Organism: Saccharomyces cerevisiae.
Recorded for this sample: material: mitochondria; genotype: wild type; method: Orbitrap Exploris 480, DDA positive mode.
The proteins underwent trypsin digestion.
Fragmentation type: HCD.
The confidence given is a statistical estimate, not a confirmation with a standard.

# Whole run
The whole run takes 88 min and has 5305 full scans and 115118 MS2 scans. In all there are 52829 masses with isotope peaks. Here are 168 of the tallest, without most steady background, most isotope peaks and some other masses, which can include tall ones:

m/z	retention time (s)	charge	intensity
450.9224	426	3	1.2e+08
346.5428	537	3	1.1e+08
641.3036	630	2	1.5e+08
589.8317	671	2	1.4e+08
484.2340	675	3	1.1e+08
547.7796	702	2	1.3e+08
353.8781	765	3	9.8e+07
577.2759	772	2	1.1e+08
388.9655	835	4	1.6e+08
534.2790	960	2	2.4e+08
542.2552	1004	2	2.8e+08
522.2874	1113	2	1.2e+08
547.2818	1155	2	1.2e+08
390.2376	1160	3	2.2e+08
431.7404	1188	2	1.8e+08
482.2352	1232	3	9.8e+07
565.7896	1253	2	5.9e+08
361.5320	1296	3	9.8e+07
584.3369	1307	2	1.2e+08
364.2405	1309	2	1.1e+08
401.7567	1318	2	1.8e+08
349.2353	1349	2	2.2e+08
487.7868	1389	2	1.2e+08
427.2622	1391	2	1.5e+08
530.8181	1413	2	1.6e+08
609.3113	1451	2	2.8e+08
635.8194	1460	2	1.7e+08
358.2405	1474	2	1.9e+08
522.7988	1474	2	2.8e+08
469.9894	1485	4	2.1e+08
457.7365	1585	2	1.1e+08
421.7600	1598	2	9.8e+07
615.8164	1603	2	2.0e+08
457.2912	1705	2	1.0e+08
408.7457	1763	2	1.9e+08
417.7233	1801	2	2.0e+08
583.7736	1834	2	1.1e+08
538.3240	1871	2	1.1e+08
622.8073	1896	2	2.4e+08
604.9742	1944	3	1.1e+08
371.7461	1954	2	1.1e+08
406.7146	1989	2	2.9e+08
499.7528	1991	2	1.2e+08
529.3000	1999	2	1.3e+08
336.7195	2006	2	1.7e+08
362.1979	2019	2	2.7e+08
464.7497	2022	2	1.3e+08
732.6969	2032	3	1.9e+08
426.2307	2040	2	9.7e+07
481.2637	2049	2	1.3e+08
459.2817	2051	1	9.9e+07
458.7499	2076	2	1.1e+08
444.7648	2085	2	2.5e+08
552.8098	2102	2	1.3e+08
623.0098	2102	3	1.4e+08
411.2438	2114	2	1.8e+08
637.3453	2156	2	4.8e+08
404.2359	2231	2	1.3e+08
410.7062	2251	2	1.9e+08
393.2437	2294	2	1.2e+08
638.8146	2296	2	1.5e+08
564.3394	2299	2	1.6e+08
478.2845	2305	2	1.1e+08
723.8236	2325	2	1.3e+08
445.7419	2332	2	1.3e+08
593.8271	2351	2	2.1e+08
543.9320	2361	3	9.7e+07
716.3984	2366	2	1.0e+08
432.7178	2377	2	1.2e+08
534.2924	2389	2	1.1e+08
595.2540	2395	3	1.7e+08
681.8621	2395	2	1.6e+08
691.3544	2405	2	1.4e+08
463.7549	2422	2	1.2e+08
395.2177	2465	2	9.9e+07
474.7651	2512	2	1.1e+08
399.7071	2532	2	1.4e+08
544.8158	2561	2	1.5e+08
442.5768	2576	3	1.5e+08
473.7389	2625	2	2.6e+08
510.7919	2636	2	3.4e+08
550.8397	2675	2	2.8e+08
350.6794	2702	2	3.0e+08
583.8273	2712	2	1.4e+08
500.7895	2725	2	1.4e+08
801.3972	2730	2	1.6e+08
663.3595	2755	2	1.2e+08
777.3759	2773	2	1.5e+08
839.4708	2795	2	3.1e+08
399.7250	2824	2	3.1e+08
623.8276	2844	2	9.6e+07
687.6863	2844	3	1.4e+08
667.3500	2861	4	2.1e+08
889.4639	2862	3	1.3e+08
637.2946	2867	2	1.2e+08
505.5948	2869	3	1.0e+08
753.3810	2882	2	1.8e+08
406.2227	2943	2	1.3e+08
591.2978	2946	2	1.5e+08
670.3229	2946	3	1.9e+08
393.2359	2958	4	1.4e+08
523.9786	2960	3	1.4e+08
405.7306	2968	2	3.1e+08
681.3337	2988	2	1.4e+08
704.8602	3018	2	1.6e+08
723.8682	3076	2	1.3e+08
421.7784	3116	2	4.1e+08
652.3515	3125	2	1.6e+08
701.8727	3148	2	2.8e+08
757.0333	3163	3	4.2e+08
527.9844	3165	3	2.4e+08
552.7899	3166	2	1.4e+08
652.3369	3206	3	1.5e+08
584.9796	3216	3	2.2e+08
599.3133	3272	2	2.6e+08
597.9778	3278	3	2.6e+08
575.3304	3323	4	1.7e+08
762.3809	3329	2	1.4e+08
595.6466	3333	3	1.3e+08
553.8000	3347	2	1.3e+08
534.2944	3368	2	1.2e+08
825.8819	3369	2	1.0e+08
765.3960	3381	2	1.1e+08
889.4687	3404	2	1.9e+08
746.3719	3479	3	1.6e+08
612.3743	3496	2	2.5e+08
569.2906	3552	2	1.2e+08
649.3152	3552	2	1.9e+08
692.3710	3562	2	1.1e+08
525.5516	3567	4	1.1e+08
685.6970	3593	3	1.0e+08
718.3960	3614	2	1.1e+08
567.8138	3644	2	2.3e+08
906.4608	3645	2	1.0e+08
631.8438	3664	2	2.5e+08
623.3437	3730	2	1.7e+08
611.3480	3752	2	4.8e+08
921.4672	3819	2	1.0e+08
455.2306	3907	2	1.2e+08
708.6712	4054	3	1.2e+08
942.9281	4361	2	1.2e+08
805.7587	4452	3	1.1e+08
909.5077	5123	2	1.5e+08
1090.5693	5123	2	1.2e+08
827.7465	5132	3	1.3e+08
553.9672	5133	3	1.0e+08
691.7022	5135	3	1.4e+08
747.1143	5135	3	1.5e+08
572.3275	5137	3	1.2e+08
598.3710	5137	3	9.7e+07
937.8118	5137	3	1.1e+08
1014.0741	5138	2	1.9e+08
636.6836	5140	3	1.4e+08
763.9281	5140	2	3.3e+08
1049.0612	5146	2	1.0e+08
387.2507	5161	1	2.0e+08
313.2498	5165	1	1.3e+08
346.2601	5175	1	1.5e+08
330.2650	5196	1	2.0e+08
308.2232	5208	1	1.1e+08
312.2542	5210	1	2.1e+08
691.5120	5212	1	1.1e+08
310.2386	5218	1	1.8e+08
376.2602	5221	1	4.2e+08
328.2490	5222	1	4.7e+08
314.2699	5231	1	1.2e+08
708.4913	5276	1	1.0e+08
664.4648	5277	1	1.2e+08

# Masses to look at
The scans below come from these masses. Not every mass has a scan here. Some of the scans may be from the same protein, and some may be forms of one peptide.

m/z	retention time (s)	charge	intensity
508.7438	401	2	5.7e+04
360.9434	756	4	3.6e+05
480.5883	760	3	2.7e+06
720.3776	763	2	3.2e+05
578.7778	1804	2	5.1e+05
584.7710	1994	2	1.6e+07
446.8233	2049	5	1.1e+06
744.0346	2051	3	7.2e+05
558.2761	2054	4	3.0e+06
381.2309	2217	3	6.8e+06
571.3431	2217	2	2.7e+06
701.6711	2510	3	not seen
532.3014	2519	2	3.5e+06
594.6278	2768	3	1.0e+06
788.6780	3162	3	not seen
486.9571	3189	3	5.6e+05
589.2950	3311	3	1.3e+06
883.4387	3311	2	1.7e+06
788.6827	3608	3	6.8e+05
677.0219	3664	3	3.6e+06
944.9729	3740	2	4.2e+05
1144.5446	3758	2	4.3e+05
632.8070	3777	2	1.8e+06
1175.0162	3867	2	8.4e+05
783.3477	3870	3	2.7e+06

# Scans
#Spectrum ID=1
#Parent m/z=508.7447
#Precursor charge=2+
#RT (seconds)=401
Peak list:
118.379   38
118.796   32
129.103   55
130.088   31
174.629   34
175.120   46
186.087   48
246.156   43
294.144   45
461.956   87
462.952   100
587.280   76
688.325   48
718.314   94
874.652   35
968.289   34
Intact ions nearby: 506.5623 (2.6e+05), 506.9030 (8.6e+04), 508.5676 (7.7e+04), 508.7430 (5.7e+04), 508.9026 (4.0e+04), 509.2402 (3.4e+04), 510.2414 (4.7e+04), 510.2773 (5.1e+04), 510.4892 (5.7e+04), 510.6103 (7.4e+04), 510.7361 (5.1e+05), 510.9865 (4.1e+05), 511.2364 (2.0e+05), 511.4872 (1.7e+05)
Annotated peaks: 175.120 = y(1), 718.314 = y(7), 186.087 = b(3)
First choice: GGALGGANDER (moderate, 70%)
Source protein: Mitochondrial inner membrane m-AAA protease component YTA10 (AFG3, P39925), if the peptide is right

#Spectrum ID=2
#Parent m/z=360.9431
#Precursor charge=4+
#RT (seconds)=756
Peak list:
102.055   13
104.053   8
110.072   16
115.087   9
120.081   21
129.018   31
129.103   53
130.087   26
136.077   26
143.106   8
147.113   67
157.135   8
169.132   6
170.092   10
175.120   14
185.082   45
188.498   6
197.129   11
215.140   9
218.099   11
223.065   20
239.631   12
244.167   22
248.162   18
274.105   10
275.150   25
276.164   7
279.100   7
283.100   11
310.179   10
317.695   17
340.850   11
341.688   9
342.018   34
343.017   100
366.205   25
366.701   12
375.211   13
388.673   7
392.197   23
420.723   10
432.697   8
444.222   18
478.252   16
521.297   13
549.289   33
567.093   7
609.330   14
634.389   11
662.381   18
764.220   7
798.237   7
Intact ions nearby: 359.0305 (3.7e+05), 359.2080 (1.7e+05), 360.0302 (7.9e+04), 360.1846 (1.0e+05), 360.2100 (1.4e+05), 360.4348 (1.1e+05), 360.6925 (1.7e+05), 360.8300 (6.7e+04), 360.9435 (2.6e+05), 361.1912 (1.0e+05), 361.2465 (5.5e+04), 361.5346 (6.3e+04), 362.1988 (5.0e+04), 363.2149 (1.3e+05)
Annotated peaks: 147.113 = y(1), 392.197 = y(3), 478.252 = b(4), 239.631 = b(4)^2, 549.289 = b(5), 275.150 = b(5)^2, 662.381 = b(6), 375.211 = b(7)^2, 129.103 = y(1)-18, 130.087 = y(1)-17, 366.205 = b(7)-18^2, 521.297 = a(5), 274.105 = internal SEG, 102.055 = imm. E, 104.053 = imm. M, 110.072 = imm. H
First choice: RPSHAISEGLNMK isolated at M+1 (very strong, 99%)
Source protein: Protoheme IX farnesyltransferase, mitochondrial (COX10, P21592)

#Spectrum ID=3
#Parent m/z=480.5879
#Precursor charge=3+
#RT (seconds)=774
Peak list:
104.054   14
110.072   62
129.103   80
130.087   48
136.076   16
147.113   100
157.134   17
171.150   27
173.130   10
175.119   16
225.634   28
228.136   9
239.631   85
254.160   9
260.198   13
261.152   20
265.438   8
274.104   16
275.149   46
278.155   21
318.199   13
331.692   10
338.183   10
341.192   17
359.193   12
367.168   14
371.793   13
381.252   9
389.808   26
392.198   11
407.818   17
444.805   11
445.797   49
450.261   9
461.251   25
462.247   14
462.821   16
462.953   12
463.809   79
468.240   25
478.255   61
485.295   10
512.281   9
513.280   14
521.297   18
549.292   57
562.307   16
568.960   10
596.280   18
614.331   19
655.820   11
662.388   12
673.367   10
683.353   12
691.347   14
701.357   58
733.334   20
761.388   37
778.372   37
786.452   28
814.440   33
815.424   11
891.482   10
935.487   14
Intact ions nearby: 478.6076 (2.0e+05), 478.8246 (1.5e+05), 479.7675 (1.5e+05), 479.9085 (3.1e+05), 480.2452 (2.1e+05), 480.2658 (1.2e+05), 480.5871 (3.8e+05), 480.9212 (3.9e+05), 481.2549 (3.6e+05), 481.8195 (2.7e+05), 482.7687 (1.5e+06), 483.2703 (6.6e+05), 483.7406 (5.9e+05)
Annotated peaks: 147.113 = y(1), 278.155 = y(2), 392.198 = y(3), 562.307 = y(5), 691.347 = y(6), 778.372 = y(7), 254.160 = b(2), 341.192 = b(3), 478.255 = b(4), 239.631 = b(4)^2, 549.292 = b(5), 275.149 = b(5)^2, 331.692 = b(6)^2, 468.240 = b(9)^2, 129.103 = y(1)-18, 130.087 = y(1)-17, 450.261 = a(4), 521.297 = a(5), 228.136 = internal LN, 274.104 = internal SEG, 104.054 = imm. M, 110.072 = imm. H
First choice: RPSHAISEGLNMK (very strong, 99%)
Source protein: Protoheme IX farnesyltransferase, mitochondrial (COX10, P21592)

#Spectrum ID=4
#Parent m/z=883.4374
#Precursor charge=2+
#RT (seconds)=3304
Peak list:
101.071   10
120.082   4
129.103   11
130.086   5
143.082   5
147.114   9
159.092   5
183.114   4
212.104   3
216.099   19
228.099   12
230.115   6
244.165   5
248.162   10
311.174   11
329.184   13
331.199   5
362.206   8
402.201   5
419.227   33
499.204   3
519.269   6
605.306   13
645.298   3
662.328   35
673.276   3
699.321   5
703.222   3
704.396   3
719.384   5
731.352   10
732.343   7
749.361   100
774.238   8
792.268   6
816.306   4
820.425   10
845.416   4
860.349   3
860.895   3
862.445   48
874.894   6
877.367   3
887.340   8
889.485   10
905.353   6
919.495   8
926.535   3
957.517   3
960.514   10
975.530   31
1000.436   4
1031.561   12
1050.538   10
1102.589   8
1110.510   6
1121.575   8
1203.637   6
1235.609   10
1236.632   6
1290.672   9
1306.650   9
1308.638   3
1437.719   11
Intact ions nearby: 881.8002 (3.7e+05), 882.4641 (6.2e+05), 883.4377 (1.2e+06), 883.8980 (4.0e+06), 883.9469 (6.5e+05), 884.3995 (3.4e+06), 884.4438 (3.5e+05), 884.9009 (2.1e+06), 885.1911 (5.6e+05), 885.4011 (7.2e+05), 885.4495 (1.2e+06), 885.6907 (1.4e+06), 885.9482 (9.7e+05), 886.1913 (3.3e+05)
Annotated peaks: 147.114 = y(1), 244.165 = y(2), 331.199 = y(3), 519.269 = y(5), 719.384 = y(7), 820.425 = y(8), 919.495 = y(9), 1050.538 = y(10), 1121.575 = y(11), 1235.609 = y(12), 1306.650 = y(13), 1437.719 = y(14), 329.184 = b(3), 645.298 = b(6), 129.103 = y(1)-18, 130.086 = y(1)-17, 402.201 = y(8)-17^2, 183.114 = b(2)-18, 311.174 = b(3)-18, 699.321 = b(7)-17, 101.071 = imm. Q
First choice: VTQMANAMVTSLGMSPK (very strong, 99%)
Source protein: Mitochondrial inner membrane m-AAA protease component YTA10 (AFG3, P39925)

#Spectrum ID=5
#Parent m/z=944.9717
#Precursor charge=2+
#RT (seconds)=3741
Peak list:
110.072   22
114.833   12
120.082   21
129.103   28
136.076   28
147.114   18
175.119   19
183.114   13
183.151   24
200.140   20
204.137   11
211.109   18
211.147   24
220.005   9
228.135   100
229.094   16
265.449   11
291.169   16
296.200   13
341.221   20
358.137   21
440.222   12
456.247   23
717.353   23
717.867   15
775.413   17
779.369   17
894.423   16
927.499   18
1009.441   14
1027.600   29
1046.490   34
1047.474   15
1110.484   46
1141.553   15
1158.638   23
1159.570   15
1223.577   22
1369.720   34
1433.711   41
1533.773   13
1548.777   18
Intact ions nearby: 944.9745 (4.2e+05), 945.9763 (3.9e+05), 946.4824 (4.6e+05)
Annotated peaks: 147.114 = y(1), 204.137 = y(2), 291.169 = y(3), 779.369 = y(7), 894.423 = y(8), 1009.441 = y(9), 1110.484 = y(10), 1223.577 = y(11), 1433.711 = y(13), 717.353 = y(13)^2, 228.135 = b(2), 341.221 = b(3), 456.247 = b(4), 129.103 = y(1)-18, 1046.490 = y(10)-64, 1159.570 = y(11)-64, 211.109 = b(2)-17, 200.140 = a(2), 183.151 = internal PL-28, 211.147 = internal PL, 229.094 = internal NN
First choice: LNLDPLLTDDM(ox)NNLSGK (very strong, 99%)
Source protein: Mitochondrial inner membrane m-AAA protease component YTA10 (AFG3, P39925)

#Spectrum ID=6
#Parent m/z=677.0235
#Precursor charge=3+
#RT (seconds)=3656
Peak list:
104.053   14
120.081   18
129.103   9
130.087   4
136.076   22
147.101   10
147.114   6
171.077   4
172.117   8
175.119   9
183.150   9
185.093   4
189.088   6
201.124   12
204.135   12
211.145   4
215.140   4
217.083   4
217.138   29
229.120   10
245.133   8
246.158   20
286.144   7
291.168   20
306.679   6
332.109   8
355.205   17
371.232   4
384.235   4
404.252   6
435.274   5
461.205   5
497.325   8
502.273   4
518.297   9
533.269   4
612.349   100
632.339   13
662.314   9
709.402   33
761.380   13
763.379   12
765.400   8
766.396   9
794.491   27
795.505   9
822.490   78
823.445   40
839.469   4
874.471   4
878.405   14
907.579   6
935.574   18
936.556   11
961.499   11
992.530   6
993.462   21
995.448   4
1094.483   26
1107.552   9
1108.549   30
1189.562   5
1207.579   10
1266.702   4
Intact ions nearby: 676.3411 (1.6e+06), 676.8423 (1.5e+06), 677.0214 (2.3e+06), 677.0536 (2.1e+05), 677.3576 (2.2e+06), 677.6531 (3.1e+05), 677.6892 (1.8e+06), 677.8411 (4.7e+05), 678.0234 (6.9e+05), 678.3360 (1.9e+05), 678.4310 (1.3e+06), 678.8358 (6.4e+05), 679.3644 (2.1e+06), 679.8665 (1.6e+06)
Relative to scan 5, the neutral mass is about 140.12 Da heavier. Shared peaks include scan 5's y(1), y(2) and y(3).
Annotated peaks: 147.114 = y(1), 204.135 = y(2), 291.168 = y(3), 404.252 = y(4), 518.297 = y(5), 632.339 = y(6), 763.379 = y(7), 878.405 = y(8), 1094.483 = y(10), 1207.579 = y(11), 384.235 = b(3), 497.325 = b(4), 612.349 = b(5), 306.679 = b(5)^2, 709.402 = b(6), 355.205 = b(6)^2, 822.490 = b(7), 935.574 = b(8), 129.103 = y(1)-18, 130.087 = y(1)-17, 1189.562 = y(11)-18, 794.491 = a(7), 907.579 = a(8), 183.150 = internal PL-28, 189.088 = internal TD-28, 201.124 = internal LS, 211.145 = internal PL, 215.140 = internal LT, 217.083 = internal TD, 229.120 = internal LD, 332.109 = internal TDD, 104.053 = imm. M
First choice: RLNLDPLLTDDMNNLSGK (very strong, 99%)
Source protein: Mitochondrial inner membrane m-AAA protease component YTA10 (AFG3, P39925)

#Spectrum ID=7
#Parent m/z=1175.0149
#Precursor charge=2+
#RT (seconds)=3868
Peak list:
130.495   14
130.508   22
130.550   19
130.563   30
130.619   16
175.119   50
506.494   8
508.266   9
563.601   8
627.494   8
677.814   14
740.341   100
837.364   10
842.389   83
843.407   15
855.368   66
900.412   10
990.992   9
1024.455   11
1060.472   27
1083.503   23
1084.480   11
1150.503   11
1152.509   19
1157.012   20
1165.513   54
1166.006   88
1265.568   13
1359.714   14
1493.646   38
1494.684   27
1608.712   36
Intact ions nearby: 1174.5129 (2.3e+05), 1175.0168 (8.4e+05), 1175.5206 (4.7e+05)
Annotated peaks: 175.119 = y(1), 740.341 = y(6), 855.368 = y(7), 677.814 = y(11)^2, 842.389 = y(14)^2, 1060.472 = y(18)^2, 1150.503 = b(10), 1265.568 = b(11), 1493.646 = b(13), 1608.712 = b(14), 837.364 = y(7)-18, 1165.513 = precursor-18^2, 1166.006 = precursor-17^2
First choice: MPSSFDVTERDLDDMTFGER isolated at M+1 (strong, 90%)
Source protein: Respiratory supercomplex factor 1, mitochondrial (RCF1, Q03713)

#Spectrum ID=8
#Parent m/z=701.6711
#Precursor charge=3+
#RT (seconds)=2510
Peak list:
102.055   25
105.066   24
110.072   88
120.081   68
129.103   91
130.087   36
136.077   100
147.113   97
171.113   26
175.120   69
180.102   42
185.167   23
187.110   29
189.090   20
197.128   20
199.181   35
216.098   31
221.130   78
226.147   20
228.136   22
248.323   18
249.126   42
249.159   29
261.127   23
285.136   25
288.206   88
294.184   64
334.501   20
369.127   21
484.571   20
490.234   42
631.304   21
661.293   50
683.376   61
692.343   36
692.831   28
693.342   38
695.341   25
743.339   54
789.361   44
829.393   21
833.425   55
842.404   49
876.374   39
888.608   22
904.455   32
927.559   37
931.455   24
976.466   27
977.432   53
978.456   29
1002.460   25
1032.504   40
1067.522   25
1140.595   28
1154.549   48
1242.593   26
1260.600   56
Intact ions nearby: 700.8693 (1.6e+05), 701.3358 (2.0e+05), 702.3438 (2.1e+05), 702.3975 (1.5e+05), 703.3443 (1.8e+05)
Annotated peaks: 147.113 = y(1), 294.184 = y(2), 661.293 = y(5), 789.361 = y(7), 876.374 = y(8), 977.432 = y(9), 1260.600 = y(12), 829.393 = y(15)^2, 187.110 = b(2), 695.341 = b(6), 842.404 = b(7), 978.456 = b(18)^2, 129.103 = y(1)-18, 130.087 = y(1)-17, 1242.593 = y(12)-18, 216.098 = internal SGA, 102.055 = imm. E, 110.072 = imm. H, 120.081 = imm. F
First choice: VSEELHFPSVTSGAHDDFK isolated at M+1 (very strong, 99%)
Source protein: Mitochondrial inner membrane m-AAA protease component YTA10 (AFG3, P39925)

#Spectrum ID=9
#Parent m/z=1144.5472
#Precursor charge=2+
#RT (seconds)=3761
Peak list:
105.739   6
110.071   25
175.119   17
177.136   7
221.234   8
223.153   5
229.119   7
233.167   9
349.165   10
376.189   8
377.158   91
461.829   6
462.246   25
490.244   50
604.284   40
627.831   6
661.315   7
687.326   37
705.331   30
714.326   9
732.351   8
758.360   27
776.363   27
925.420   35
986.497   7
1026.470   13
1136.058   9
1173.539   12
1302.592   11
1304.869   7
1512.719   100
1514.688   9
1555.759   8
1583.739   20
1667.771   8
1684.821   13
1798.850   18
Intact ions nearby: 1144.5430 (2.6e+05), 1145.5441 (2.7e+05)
Annotated peaks: 175.119 = y(1), 714.326 = y(6), 925.420 = y(8), 1026.470 = y(9), 1173.539 = y(10), 1302.592 = y(11), 1512.719 = y(13), 1583.739 = y(14), 1684.821 = y(15), 1798.850 = y(16), 377.158 = b(3), 490.244 = b(4), 604.284 = b(5), 705.331 = b(6), 776.363 = b(7), 986.497 = b(9), 1667.771 = y(15)-17, 687.326 = b(6)-18, 758.360 = b(7)-18, 349.165 = a(3), 462.246 = a(4), 110.071 = imm. H
First choice: (pyro)-QQHINTAPIEFTPNFGYGDR (very strong, 99%)
Source protein: Protoheme IX farnesyltransferase, mitochondrial (COX10, P21592)

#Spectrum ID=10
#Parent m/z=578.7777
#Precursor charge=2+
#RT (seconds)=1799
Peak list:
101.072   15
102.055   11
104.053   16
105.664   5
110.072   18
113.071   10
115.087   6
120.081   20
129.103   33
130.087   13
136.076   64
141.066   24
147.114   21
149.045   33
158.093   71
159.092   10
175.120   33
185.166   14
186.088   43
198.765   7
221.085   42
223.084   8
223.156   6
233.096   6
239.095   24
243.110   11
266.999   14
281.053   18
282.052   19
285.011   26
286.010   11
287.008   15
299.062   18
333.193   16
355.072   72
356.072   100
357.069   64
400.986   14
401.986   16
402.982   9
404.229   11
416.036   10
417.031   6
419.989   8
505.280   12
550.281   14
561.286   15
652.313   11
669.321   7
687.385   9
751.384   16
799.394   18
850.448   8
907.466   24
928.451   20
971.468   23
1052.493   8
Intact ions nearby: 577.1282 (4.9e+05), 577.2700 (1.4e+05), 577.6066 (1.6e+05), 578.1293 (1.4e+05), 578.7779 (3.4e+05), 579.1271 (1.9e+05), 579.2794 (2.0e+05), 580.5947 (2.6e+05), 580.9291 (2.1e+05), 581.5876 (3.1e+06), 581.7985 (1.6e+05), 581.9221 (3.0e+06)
Annotated peaks: 147.114 = y(1), 333.193 = y(2), 404.229 = y(3), 505.280 = y(4), 652.313 = y(5), 751.384 = y(6), 971.468 = y(8), 186.088 = b(2), 243.110 = b(3), 129.103 = y(1)-18, 130.087 = y(1)-17, 687.385 = y(6)-64, 850.448 = y(7)-64, 907.466 = y(8)-64, 158.093 = a(2), 104.053 = imm. M, 136.076 = imm. Y, 159.092 = imm. W
First choice: NAGYVM(ox)TAWK (very strong, 99%)
Source protein: Protoheme IX farnesyltransferase, mitochondrial (COX10, P21592)

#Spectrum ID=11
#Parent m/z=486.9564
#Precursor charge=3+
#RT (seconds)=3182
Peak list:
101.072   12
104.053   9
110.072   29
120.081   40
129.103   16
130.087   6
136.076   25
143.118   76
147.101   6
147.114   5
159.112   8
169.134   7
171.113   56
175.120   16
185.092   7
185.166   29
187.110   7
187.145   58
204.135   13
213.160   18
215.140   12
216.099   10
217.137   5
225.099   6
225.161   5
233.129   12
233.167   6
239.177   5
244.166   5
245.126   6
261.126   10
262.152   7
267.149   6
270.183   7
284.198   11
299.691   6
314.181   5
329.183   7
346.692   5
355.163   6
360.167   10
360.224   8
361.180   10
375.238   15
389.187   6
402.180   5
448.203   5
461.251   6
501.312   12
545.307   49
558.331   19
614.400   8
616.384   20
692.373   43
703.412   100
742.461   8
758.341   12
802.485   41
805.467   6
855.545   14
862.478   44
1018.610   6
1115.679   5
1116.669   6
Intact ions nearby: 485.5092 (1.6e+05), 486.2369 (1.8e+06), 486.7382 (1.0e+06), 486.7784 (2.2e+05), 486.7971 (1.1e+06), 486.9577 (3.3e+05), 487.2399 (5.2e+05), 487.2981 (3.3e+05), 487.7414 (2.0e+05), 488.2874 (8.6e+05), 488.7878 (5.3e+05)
Annotated peaks: 175.120 = y(1), 501.312 = y(4), 614.400 = y(5), 742.461 = y(6), 855.545 = y(7), 1018.610 = y(8), 558.331 = y(9)^2, 213.160 = b(2), 185.166 = a(2), 101.072 = imm. Q, 104.053 = imm. M, 136.076 = imm. Y
First choice: VIMPYLQLTKPR (very strong, 99%)
Source protein: Protoheme IX farnesyltransferase, mitochondrial (COX10, P21592)

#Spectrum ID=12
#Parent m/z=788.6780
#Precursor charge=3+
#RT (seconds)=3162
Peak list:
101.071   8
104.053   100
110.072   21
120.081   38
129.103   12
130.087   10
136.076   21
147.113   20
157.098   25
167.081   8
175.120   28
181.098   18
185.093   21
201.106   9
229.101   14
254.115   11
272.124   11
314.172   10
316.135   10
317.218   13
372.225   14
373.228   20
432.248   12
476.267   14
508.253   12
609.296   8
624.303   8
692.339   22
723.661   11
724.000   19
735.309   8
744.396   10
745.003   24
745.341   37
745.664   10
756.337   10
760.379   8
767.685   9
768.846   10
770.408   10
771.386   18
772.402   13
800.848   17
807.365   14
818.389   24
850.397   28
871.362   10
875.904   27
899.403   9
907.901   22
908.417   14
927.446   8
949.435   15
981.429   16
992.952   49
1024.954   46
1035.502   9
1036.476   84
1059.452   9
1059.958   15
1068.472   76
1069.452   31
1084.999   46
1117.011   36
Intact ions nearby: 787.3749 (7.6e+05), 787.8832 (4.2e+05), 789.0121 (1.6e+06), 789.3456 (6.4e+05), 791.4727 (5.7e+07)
Annotated peaks: 175.120 = y(1), 181.098 = y(3)^2, 508.253 = y(4), 609.296 = y(5), 756.337 = y(6), 871.362 = y(7), 800.848 = y(13)^2, 850.397 = y(14)^2, 907.901 = y(15)^2, 981.429 = y(16)^2, 1024.954 = y(17)^2, 1068.472 = y(18)^2, 1117.011 = y(19)^2, 745.003 = y(19)^3, 229.101 = b(2), 316.135 = b(3), 692.339 = y(6)-64, 807.365 = y(7)-64, 818.389 = y(14)-64^2, 875.904 = y(15)-64^2, 949.435 = y(16)-64^2, 992.952 = y(17)-64^2, 1059.452 = y(18)-18^2, 1059.958 = y(18)-17^2, 1084.999 = y(19)-64^2, 201.106 = a(2), 254.115 = internal PSS-18, 272.124 = internal PSS, 104.053 = imm. M, 120.081 = imm. F, 745.341 = y(19)^3+i
First choice: MPSSFDVTERDLDDM(ox)TFGER (very strong, 99%)
Source protein: Respiratory supercomplex factor 1, mitochondrial (RCF1, Q03713)

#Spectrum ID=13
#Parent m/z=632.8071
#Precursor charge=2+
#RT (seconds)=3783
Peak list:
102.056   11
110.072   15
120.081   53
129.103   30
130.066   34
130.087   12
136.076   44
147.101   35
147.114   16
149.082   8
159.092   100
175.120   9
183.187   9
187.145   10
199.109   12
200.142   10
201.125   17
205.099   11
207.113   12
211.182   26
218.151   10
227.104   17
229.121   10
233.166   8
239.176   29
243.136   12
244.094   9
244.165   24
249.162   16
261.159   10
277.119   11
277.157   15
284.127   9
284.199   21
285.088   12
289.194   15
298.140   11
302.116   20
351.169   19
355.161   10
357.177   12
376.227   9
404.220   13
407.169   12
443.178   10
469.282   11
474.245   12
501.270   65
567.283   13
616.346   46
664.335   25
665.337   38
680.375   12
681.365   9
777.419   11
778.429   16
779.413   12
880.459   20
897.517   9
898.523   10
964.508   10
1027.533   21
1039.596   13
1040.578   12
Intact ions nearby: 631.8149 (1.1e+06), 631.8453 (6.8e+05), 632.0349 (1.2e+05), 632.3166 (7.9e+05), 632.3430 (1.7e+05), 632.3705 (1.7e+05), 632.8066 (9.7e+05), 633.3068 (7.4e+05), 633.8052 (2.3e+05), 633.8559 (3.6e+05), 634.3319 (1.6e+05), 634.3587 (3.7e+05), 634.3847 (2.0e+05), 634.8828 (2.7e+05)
Annotated peaks: 147.114 = y(1), 218.151 = y(2), 404.220 = y(4), 501.270 = y(5), 664.335 = y(6), 777.419 = y(7), 302.116 = b(2), 129.103 = y(1)-18, 130.087 = y(1)-17, 200.142 = y(2)-18, 201.125 = y(2)-17, 284.127 = internal PGE, 355.161 = internal PGEA, 102.056 = imm. E, 136.076 = imm. Y, 159.092 = imm. W
First choice: WDWIYPGEAK (very strong, 99%)
Source protein: Protoheme IX farnesyltransferase, mitochondrial (COX10, P21592)

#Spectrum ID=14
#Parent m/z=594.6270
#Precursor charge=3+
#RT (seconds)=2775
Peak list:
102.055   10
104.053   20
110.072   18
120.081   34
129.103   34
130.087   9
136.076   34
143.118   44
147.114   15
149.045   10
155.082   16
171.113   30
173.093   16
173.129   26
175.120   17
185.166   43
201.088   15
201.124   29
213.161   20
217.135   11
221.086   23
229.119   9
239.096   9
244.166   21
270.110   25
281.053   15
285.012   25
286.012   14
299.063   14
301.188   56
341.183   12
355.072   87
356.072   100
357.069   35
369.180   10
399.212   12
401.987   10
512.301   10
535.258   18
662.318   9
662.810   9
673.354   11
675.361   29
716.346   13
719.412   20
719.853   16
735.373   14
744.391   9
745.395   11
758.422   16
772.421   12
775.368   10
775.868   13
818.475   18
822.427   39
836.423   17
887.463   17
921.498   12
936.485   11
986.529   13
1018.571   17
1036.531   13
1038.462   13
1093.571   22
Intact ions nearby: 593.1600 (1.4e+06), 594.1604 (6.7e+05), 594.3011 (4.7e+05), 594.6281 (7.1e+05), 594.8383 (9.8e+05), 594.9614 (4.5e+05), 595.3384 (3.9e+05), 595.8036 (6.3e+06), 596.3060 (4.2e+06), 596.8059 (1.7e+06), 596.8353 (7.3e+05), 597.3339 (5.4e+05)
Against scan 4, the neutral mass is about 16.00 Da heavier. Shared peaks include scan 4's y(1) and y(2). Shifted by that mass: scan 4's y(5) to 535.258, y(7) to 735.373, y(8) to 836.423.
Annotated peaks: 147.114 = y(1), 244.166 = y(2), 535.258 = y(5), 735.373 = y(7), 836.423 = y(8), 201.124 = b(2), 716.346 = b(7), 129.103 = y(1)-18, 130.087 = y(1)-17, 772.421 = y(8)-64, 173.129 = a(2), 301.188 = a(3), 104.053 = imm. M
First choice: VTQMANAMVTSLGM(ox)SPK (strong, 90%)
Source protein: Mitochondrial inner membrane m-AAA protease component YTA10 (AFG3, P39925)

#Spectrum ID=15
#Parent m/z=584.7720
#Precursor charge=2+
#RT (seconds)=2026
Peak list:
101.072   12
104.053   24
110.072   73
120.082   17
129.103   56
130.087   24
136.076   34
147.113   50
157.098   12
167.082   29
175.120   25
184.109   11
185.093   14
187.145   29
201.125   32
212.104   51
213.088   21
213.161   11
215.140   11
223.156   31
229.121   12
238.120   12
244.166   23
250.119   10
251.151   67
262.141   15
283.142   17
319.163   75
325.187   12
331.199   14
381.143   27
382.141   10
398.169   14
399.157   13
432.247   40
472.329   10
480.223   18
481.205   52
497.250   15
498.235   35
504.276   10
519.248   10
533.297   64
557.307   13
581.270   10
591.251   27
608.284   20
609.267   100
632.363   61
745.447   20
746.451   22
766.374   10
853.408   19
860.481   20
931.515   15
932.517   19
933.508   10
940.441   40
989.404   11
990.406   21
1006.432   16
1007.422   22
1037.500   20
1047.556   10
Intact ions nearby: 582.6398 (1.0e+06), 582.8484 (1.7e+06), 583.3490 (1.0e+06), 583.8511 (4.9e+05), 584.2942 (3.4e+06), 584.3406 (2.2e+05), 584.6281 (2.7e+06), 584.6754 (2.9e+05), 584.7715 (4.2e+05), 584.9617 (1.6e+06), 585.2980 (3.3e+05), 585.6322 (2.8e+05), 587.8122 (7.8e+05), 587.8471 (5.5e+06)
Annotated peaks: 175.120 = y(1), 504.276 = y(4), 766.374 = y(6), 853.408 = y(7), 940.441 = y(8), 1037.500 = y(9), 519.248 = y(9)^2, 104.053 = imm. M, 120.082 = imm. F
First choice: MPSSFDVTER (strong, 90%)
Source protein: Respiratory supercomplex factor 1, mitochondrial (RCF1, Q03713)

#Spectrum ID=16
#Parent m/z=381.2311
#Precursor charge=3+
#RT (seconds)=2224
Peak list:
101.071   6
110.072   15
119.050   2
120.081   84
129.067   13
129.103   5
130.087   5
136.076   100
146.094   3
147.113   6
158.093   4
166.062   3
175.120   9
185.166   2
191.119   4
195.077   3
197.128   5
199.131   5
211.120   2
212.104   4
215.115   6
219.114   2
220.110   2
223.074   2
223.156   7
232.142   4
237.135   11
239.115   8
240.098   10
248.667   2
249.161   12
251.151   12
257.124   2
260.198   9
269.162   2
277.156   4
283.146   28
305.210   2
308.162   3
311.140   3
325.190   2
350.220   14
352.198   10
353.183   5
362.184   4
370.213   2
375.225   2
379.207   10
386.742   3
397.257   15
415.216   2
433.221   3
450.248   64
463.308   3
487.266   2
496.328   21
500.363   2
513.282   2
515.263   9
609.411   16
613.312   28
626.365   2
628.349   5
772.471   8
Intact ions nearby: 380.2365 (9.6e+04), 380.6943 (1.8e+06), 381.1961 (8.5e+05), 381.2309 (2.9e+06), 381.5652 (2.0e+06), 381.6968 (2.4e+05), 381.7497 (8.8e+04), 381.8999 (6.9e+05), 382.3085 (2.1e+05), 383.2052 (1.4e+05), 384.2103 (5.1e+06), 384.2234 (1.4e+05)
Annotated peaks: 147.113 = y(1), 260.198 = y(2), 397.257 = y(3), 199.131 = y(3)^2, 496.328 = y(4), 248.667 = y(4)^2, 609.411 = y(5), 305.210 = y(5)^2, 772.471 = y(6), 386.742 = y(6)^2, 257.124 = b(2), 370.213 = b(3), 129.103 = y(1)-18, 130.087 = y(1)-17, 239.115 = b(2)-18, 240.098 = b(2)-17, 352.198 = b(3)-18, 353.183 = b(3)-17, 515.263 = b(4)-18, 628.349 = b(5)-18, 101.071 = a(1), 375.225 = precursor-18^3, 223.156 = internal HL-28, 237.135 = internal VH, 249.161 = internal IY-28, 251.151 = internal HL, 277.156 = internal IY, 350.220 = internal LVH, 463.308 = internal LVHL, 513.282 = internal YLVH, 110.072 = imm. H, 136.076 = imm. Y
First choice: QQIYLVHLK (very strong, 99%)
Source protein: Mitochondrial inner membrane m-AAA protease component YTA10 (AFG3, P39925)

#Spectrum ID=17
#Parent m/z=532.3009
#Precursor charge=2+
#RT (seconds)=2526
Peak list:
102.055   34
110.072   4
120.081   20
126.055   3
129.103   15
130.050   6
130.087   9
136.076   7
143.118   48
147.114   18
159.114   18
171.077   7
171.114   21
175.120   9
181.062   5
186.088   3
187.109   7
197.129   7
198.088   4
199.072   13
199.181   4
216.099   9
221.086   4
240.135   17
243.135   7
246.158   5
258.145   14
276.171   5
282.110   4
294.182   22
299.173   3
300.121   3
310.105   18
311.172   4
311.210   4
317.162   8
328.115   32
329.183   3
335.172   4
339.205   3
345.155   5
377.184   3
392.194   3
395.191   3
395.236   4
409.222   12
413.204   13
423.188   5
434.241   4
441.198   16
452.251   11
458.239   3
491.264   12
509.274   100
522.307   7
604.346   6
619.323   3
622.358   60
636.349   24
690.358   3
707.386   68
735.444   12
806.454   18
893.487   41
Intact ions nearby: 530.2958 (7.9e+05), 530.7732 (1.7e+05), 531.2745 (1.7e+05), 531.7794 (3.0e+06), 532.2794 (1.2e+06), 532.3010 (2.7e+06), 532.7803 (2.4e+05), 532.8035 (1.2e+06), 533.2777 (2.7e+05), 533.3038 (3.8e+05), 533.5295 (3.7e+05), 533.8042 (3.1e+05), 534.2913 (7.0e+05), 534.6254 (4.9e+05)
Annotated peaks: 175.120 = y(1), 246.158 = y(2), 409.222 = y(3), 522.307 = y(4), 636.349 = y(5), 707.386 = y(6), 806.454 = y(7), 893.487 = y(8), 171.114 = b(2), 258.145 = b(3), 392.194 = y(3)-17, 619.323 = y(5)-17, 690.358 = y(6)-17, 240.135 = b(3)-18, 339.205 = b(4)-18, 143.118 = a(2), 299.173 = internal ANI, 136.076 = imm. Y
First choice: GLSVANIYAR (very strong, 99%)
Source protein: Protoheme IX farnesyltransferase, mitochondrial (COX10, P21592)

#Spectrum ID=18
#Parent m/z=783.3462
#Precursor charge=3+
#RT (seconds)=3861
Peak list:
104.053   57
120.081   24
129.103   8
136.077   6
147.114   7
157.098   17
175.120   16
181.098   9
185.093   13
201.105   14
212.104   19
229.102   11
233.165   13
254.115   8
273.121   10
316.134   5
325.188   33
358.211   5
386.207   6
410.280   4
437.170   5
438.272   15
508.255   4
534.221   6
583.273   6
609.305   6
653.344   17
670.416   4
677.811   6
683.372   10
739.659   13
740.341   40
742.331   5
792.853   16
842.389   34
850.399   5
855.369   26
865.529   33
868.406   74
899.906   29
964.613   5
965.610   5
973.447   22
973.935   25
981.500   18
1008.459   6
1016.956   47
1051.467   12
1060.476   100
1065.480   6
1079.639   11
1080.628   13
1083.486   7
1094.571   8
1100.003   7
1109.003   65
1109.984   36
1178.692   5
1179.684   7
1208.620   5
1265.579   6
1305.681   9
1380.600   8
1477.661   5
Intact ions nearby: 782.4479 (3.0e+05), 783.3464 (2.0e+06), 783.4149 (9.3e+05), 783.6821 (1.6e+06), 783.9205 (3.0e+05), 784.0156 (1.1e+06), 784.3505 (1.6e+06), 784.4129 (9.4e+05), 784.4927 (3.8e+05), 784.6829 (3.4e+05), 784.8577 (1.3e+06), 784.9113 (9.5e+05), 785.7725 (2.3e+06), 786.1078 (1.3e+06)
Compared with scan 12, this peptide measures about 16.00 Da lighter. Recurring here: that scan's b(2), b(3), y(1), y(3)^2, y(4) and y(5). Shifted by that mass, divided by the ion's charge: scan 12's y(6) to 740.341, y(7) to 855.369, y(13)^2 to 792.853, y(14)^2 to 842.389, y(15)^2 to 899.906.
Annotated peaks: 175.120 = y(1), 181.098 = y(3)^2, 508.255 = y(4), 609.305 = y(5), 740.341 = y(6), 855.369 = y(7), 1083.486 = y(9), 677.811 = y(11)^2, 742.331 = y(12)^2, 792.853 = y(13)^2, 842.389 = y(14)^2, 899.906 = y(15)^2, 973.447 = y(16)^2, 1016.956 = y(17)^2, 1060.476 = y(18)^2, 1109.003 = y(19)^2, 229.102 = b(2), 316.134 = b(3), 1065.480 = y(9)-18, 1008.459 = y(17)-17^2, 1051.467 = y(18)-18^2, 1100.003 = y(19)-18^2, 201.105 = a(2), 157.098 = internal PS-28, 185.093 = internal PS, 437.170 = internal SSFD, 534.221 = internal PSSFD, 104.053 = imm. M, 120.081 = imm. F
First choice: MPSSFDVTERDLDDMTFGER (very strong, 99%)
Source protein: Respiratory supercomplex factor 1, mitochondrial (RCF1, Q03713)
Likely also present: LFPNLLPSTYESGK (2+, m/z 783.41): 147.114 = y(1), 583.273 = y(5), 868.406 = y(8), 981.500 = y(9), 1208.620 = y(11), 1305.681 = y(12)

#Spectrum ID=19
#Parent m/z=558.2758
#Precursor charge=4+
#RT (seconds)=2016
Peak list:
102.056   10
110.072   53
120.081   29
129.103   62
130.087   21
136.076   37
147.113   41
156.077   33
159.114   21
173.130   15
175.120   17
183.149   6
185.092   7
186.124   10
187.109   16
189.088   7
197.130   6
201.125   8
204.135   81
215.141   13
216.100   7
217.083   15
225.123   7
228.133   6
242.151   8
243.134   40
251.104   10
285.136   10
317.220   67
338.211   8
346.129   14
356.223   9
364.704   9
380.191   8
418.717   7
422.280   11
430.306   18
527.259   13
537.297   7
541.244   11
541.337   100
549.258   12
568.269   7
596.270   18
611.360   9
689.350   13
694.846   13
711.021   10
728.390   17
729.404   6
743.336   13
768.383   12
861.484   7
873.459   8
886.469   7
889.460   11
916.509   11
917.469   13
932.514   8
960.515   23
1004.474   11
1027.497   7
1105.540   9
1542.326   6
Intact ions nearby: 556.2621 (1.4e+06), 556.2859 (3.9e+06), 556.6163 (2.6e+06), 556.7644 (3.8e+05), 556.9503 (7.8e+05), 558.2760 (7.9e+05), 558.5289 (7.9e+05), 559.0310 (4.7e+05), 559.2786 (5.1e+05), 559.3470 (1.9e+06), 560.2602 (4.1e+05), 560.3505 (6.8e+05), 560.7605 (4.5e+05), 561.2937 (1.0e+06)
Annotated peaks: 147.113 = y(1), 422.280 = y(3), 537.297 = y(4), 917.469 = y(8), 1004.474 = y(9), 1105.540 = y(10), 694.846 = y(13)^2, 768.383 = y(14)^2, 711.021 = y(19)^3, 187.109 = b(2), 129.103 = y(1)-18, 130.087 = y(1)-17, 159.114 = a(2), 216.100 = internal SGA, 346.129 = internal SEE, 102.056 = imm. E, 110.072 = imm. H, 120.081 = imm. F
First choice: VSEELHFPSVTSGAHDDFKK (strong, 90%)
Source protein: Mitochondrial inner membrane m-AAA protease component YTA10 (AFG3, P39925)

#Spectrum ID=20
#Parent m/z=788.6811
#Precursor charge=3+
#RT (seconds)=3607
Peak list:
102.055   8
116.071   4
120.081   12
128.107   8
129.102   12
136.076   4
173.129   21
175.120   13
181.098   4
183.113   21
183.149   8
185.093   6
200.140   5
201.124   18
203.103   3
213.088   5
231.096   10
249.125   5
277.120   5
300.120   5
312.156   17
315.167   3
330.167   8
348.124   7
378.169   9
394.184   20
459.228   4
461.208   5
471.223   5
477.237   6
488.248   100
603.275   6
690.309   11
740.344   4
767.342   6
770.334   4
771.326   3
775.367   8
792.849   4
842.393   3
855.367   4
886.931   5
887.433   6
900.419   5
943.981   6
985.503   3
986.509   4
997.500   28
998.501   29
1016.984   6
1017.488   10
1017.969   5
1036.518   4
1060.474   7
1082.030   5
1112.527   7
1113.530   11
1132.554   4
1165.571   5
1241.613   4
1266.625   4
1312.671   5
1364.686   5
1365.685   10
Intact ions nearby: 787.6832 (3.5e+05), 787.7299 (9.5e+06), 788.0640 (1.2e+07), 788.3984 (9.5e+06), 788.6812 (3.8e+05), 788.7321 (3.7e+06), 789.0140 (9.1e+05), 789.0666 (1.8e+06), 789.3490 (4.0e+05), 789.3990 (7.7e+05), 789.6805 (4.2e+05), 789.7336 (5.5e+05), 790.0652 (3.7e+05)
Compared with scan 18, the neutral mass is about 16.00 Da heavier. The peaks in common include scan 18's y(1), y(3)^2, y(6), y(7), y(13)^2, y(14)^2 and y(18)^2.
Annotated peaks: 175.120 = y(1), 181.098 = y(3)^2, 740.344 = y(6), 855.367 = y(7), 792.849 = y(13)^2, 842.393 = y(14)^2, 1060.474 = y(18)^2, 767.342 = precursor-64^3, 102.055 = imm. E, 120.081 = imm. F
First choice: M(ox)PSSFDVTERDLDDMTFGER (strong, 90%)
Source protein: Respiratory supercomplex factor 1, mitochondrial (RCF1, Q03713)

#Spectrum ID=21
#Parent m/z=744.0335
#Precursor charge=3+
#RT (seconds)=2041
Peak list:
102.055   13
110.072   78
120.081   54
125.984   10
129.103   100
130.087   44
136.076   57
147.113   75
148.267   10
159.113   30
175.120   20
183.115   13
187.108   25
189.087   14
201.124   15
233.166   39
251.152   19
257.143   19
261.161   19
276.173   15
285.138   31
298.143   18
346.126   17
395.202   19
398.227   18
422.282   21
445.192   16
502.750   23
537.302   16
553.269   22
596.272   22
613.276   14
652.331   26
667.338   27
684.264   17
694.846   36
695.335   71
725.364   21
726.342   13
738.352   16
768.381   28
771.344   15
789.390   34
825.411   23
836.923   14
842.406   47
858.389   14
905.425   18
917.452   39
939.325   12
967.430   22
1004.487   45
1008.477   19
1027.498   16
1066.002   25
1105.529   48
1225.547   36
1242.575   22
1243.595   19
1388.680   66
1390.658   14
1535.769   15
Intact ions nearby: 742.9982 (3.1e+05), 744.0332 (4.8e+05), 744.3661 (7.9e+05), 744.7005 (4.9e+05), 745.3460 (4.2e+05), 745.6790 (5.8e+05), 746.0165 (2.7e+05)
The same neutral mass as scan 19, at another charge and at about the same time. Shared peaks include that scan's y(1), y(3), y(4), y(8), y(9), y(10), y(13)^2 and y(14)^2.
Annotated peaks: 147.113 = y(1), 422.282 = y(3), 537.302 = y(4), 652.331 = y(5), 789.390 = y(6), 395.202 = y(6)^2, 917.452 = y(8), 1004.487 = y(9), 502.750 = y(9)^2, 1105.529 = y(10), 553.269 = y(10)^2, 1388.680 = y(13), 694.846 = y(13)^2, 1535.769 = y(14), 768.381 = y(14)^2, 836.923 = y(15)^2, 1066.002 = y(19)^2, 187.108 = b(2), 445.192 = b(4), 695.335 = b(6), 842.406 = b(7), 129.103 = y(1)-18, 130.087 = y(1)-17, 298.143 = b(3)-18, 1008.477 = b(9)-18, 159.113 = a(2), 738.352 = precursor-17^3, 183.115 = internal VT-18, 189.087 = internal TS, 201.124 = internal VT, 251.152 = internal LH, 257.143 = internal HF-28, 276.173 = internal FK, 285.138 = internal HF, 346.126 = internal SEE, 102.055 = imm. E, 110.072 = imm. H, 120.081 = imm. F
First choice: VSEELHFPSVTSGAHDDFKK (very strong, 99%)
Source protein: Mitochondrial inner membrane m-AAA protease component YTA10 (AFG3, P39925)

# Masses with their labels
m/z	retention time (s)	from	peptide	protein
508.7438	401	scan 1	GGALGGANDER (uncertain)	AFG3, if the peptide is right
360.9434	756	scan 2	RPSHAISEGLNMK isolated at M+1	COX10
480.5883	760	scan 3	RPSHAISEGLNMK	COX10
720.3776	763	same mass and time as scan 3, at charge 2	RPSHAISEGLNMK	COX10
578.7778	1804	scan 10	NAGYVM(ox)TAWK	COX10
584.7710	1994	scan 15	MPSSFDVTER	RCF1
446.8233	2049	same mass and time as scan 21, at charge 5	VSEELHFPSVTSGAHDDFKK	AFG3
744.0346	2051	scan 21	VSEELHFPSVTSGAHDDFKK	AFG3
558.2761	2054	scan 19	VSEELHFPSVTSGAHDDFKK	AFG3
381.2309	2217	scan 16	QQIYLVHLK	AFG3
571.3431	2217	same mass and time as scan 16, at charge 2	QQIYLVHLK	AFG3
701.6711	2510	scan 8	VSEELHFPSVTSGAHDDFK isolated at M+1	AFG3
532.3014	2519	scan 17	GLSVANIYAR	COX10
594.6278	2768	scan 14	VTQMANAMVTSLGM(ox)SPK	AFG3
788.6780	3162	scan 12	MPSSFDVTERDLDDM(ox)TFGER	RCF1
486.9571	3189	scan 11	VIMPYLQLTKPR	COX10
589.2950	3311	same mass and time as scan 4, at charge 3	VTQMANAMVTSLGMSPK	AFG3
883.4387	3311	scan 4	VTQMANAMVTSLGMSPK	AFG3
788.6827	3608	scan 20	M(ox)PSSFDVTERDLDDMTFGER	RCF1
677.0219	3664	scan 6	RLNLDPLLTDDMNNLSGK	AFG3
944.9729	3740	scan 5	LNLDPLLTDDM(ox)NNLSGK	AFG3
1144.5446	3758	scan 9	(pyro)-QQHINTAPIEFTPNFGYGDR	COX10
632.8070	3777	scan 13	WDWIYPGEAK	COX10
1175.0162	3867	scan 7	MPSSFDVTERDLDDMTFGER isolated at M+1	RCF1
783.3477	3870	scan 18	MPSSFDVTERDLDDMTFGER	RCF1

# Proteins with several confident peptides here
- Scans 2, 3, 9, 10, 11, 13 and 17: 6 peptides of Protoheme IX farnesyltransferase, mitochondrial (COX10, P21592). These scans cover residues 54-73, 127-139, 145-156, 331-340, 413-422 and 447-456 of its 462 residues.
- Scans 4, 5, 6, 8, 14, 16, 19 and 21: 6 peptides of Mitochondrial inner membrane m-AAA protease component YTA10 (AFG3, P39925). These scans cover residues 466-492 and 618-654 of its 761 residues. Scan 1 may belong here too.
- Scans 7, 12, 15, 18 and 20: 2 peptides of Respiratory supercomplex factor 1, mitochondrial (RCF1, Q03713). These scans cover residues 4-23 of its 159 residues.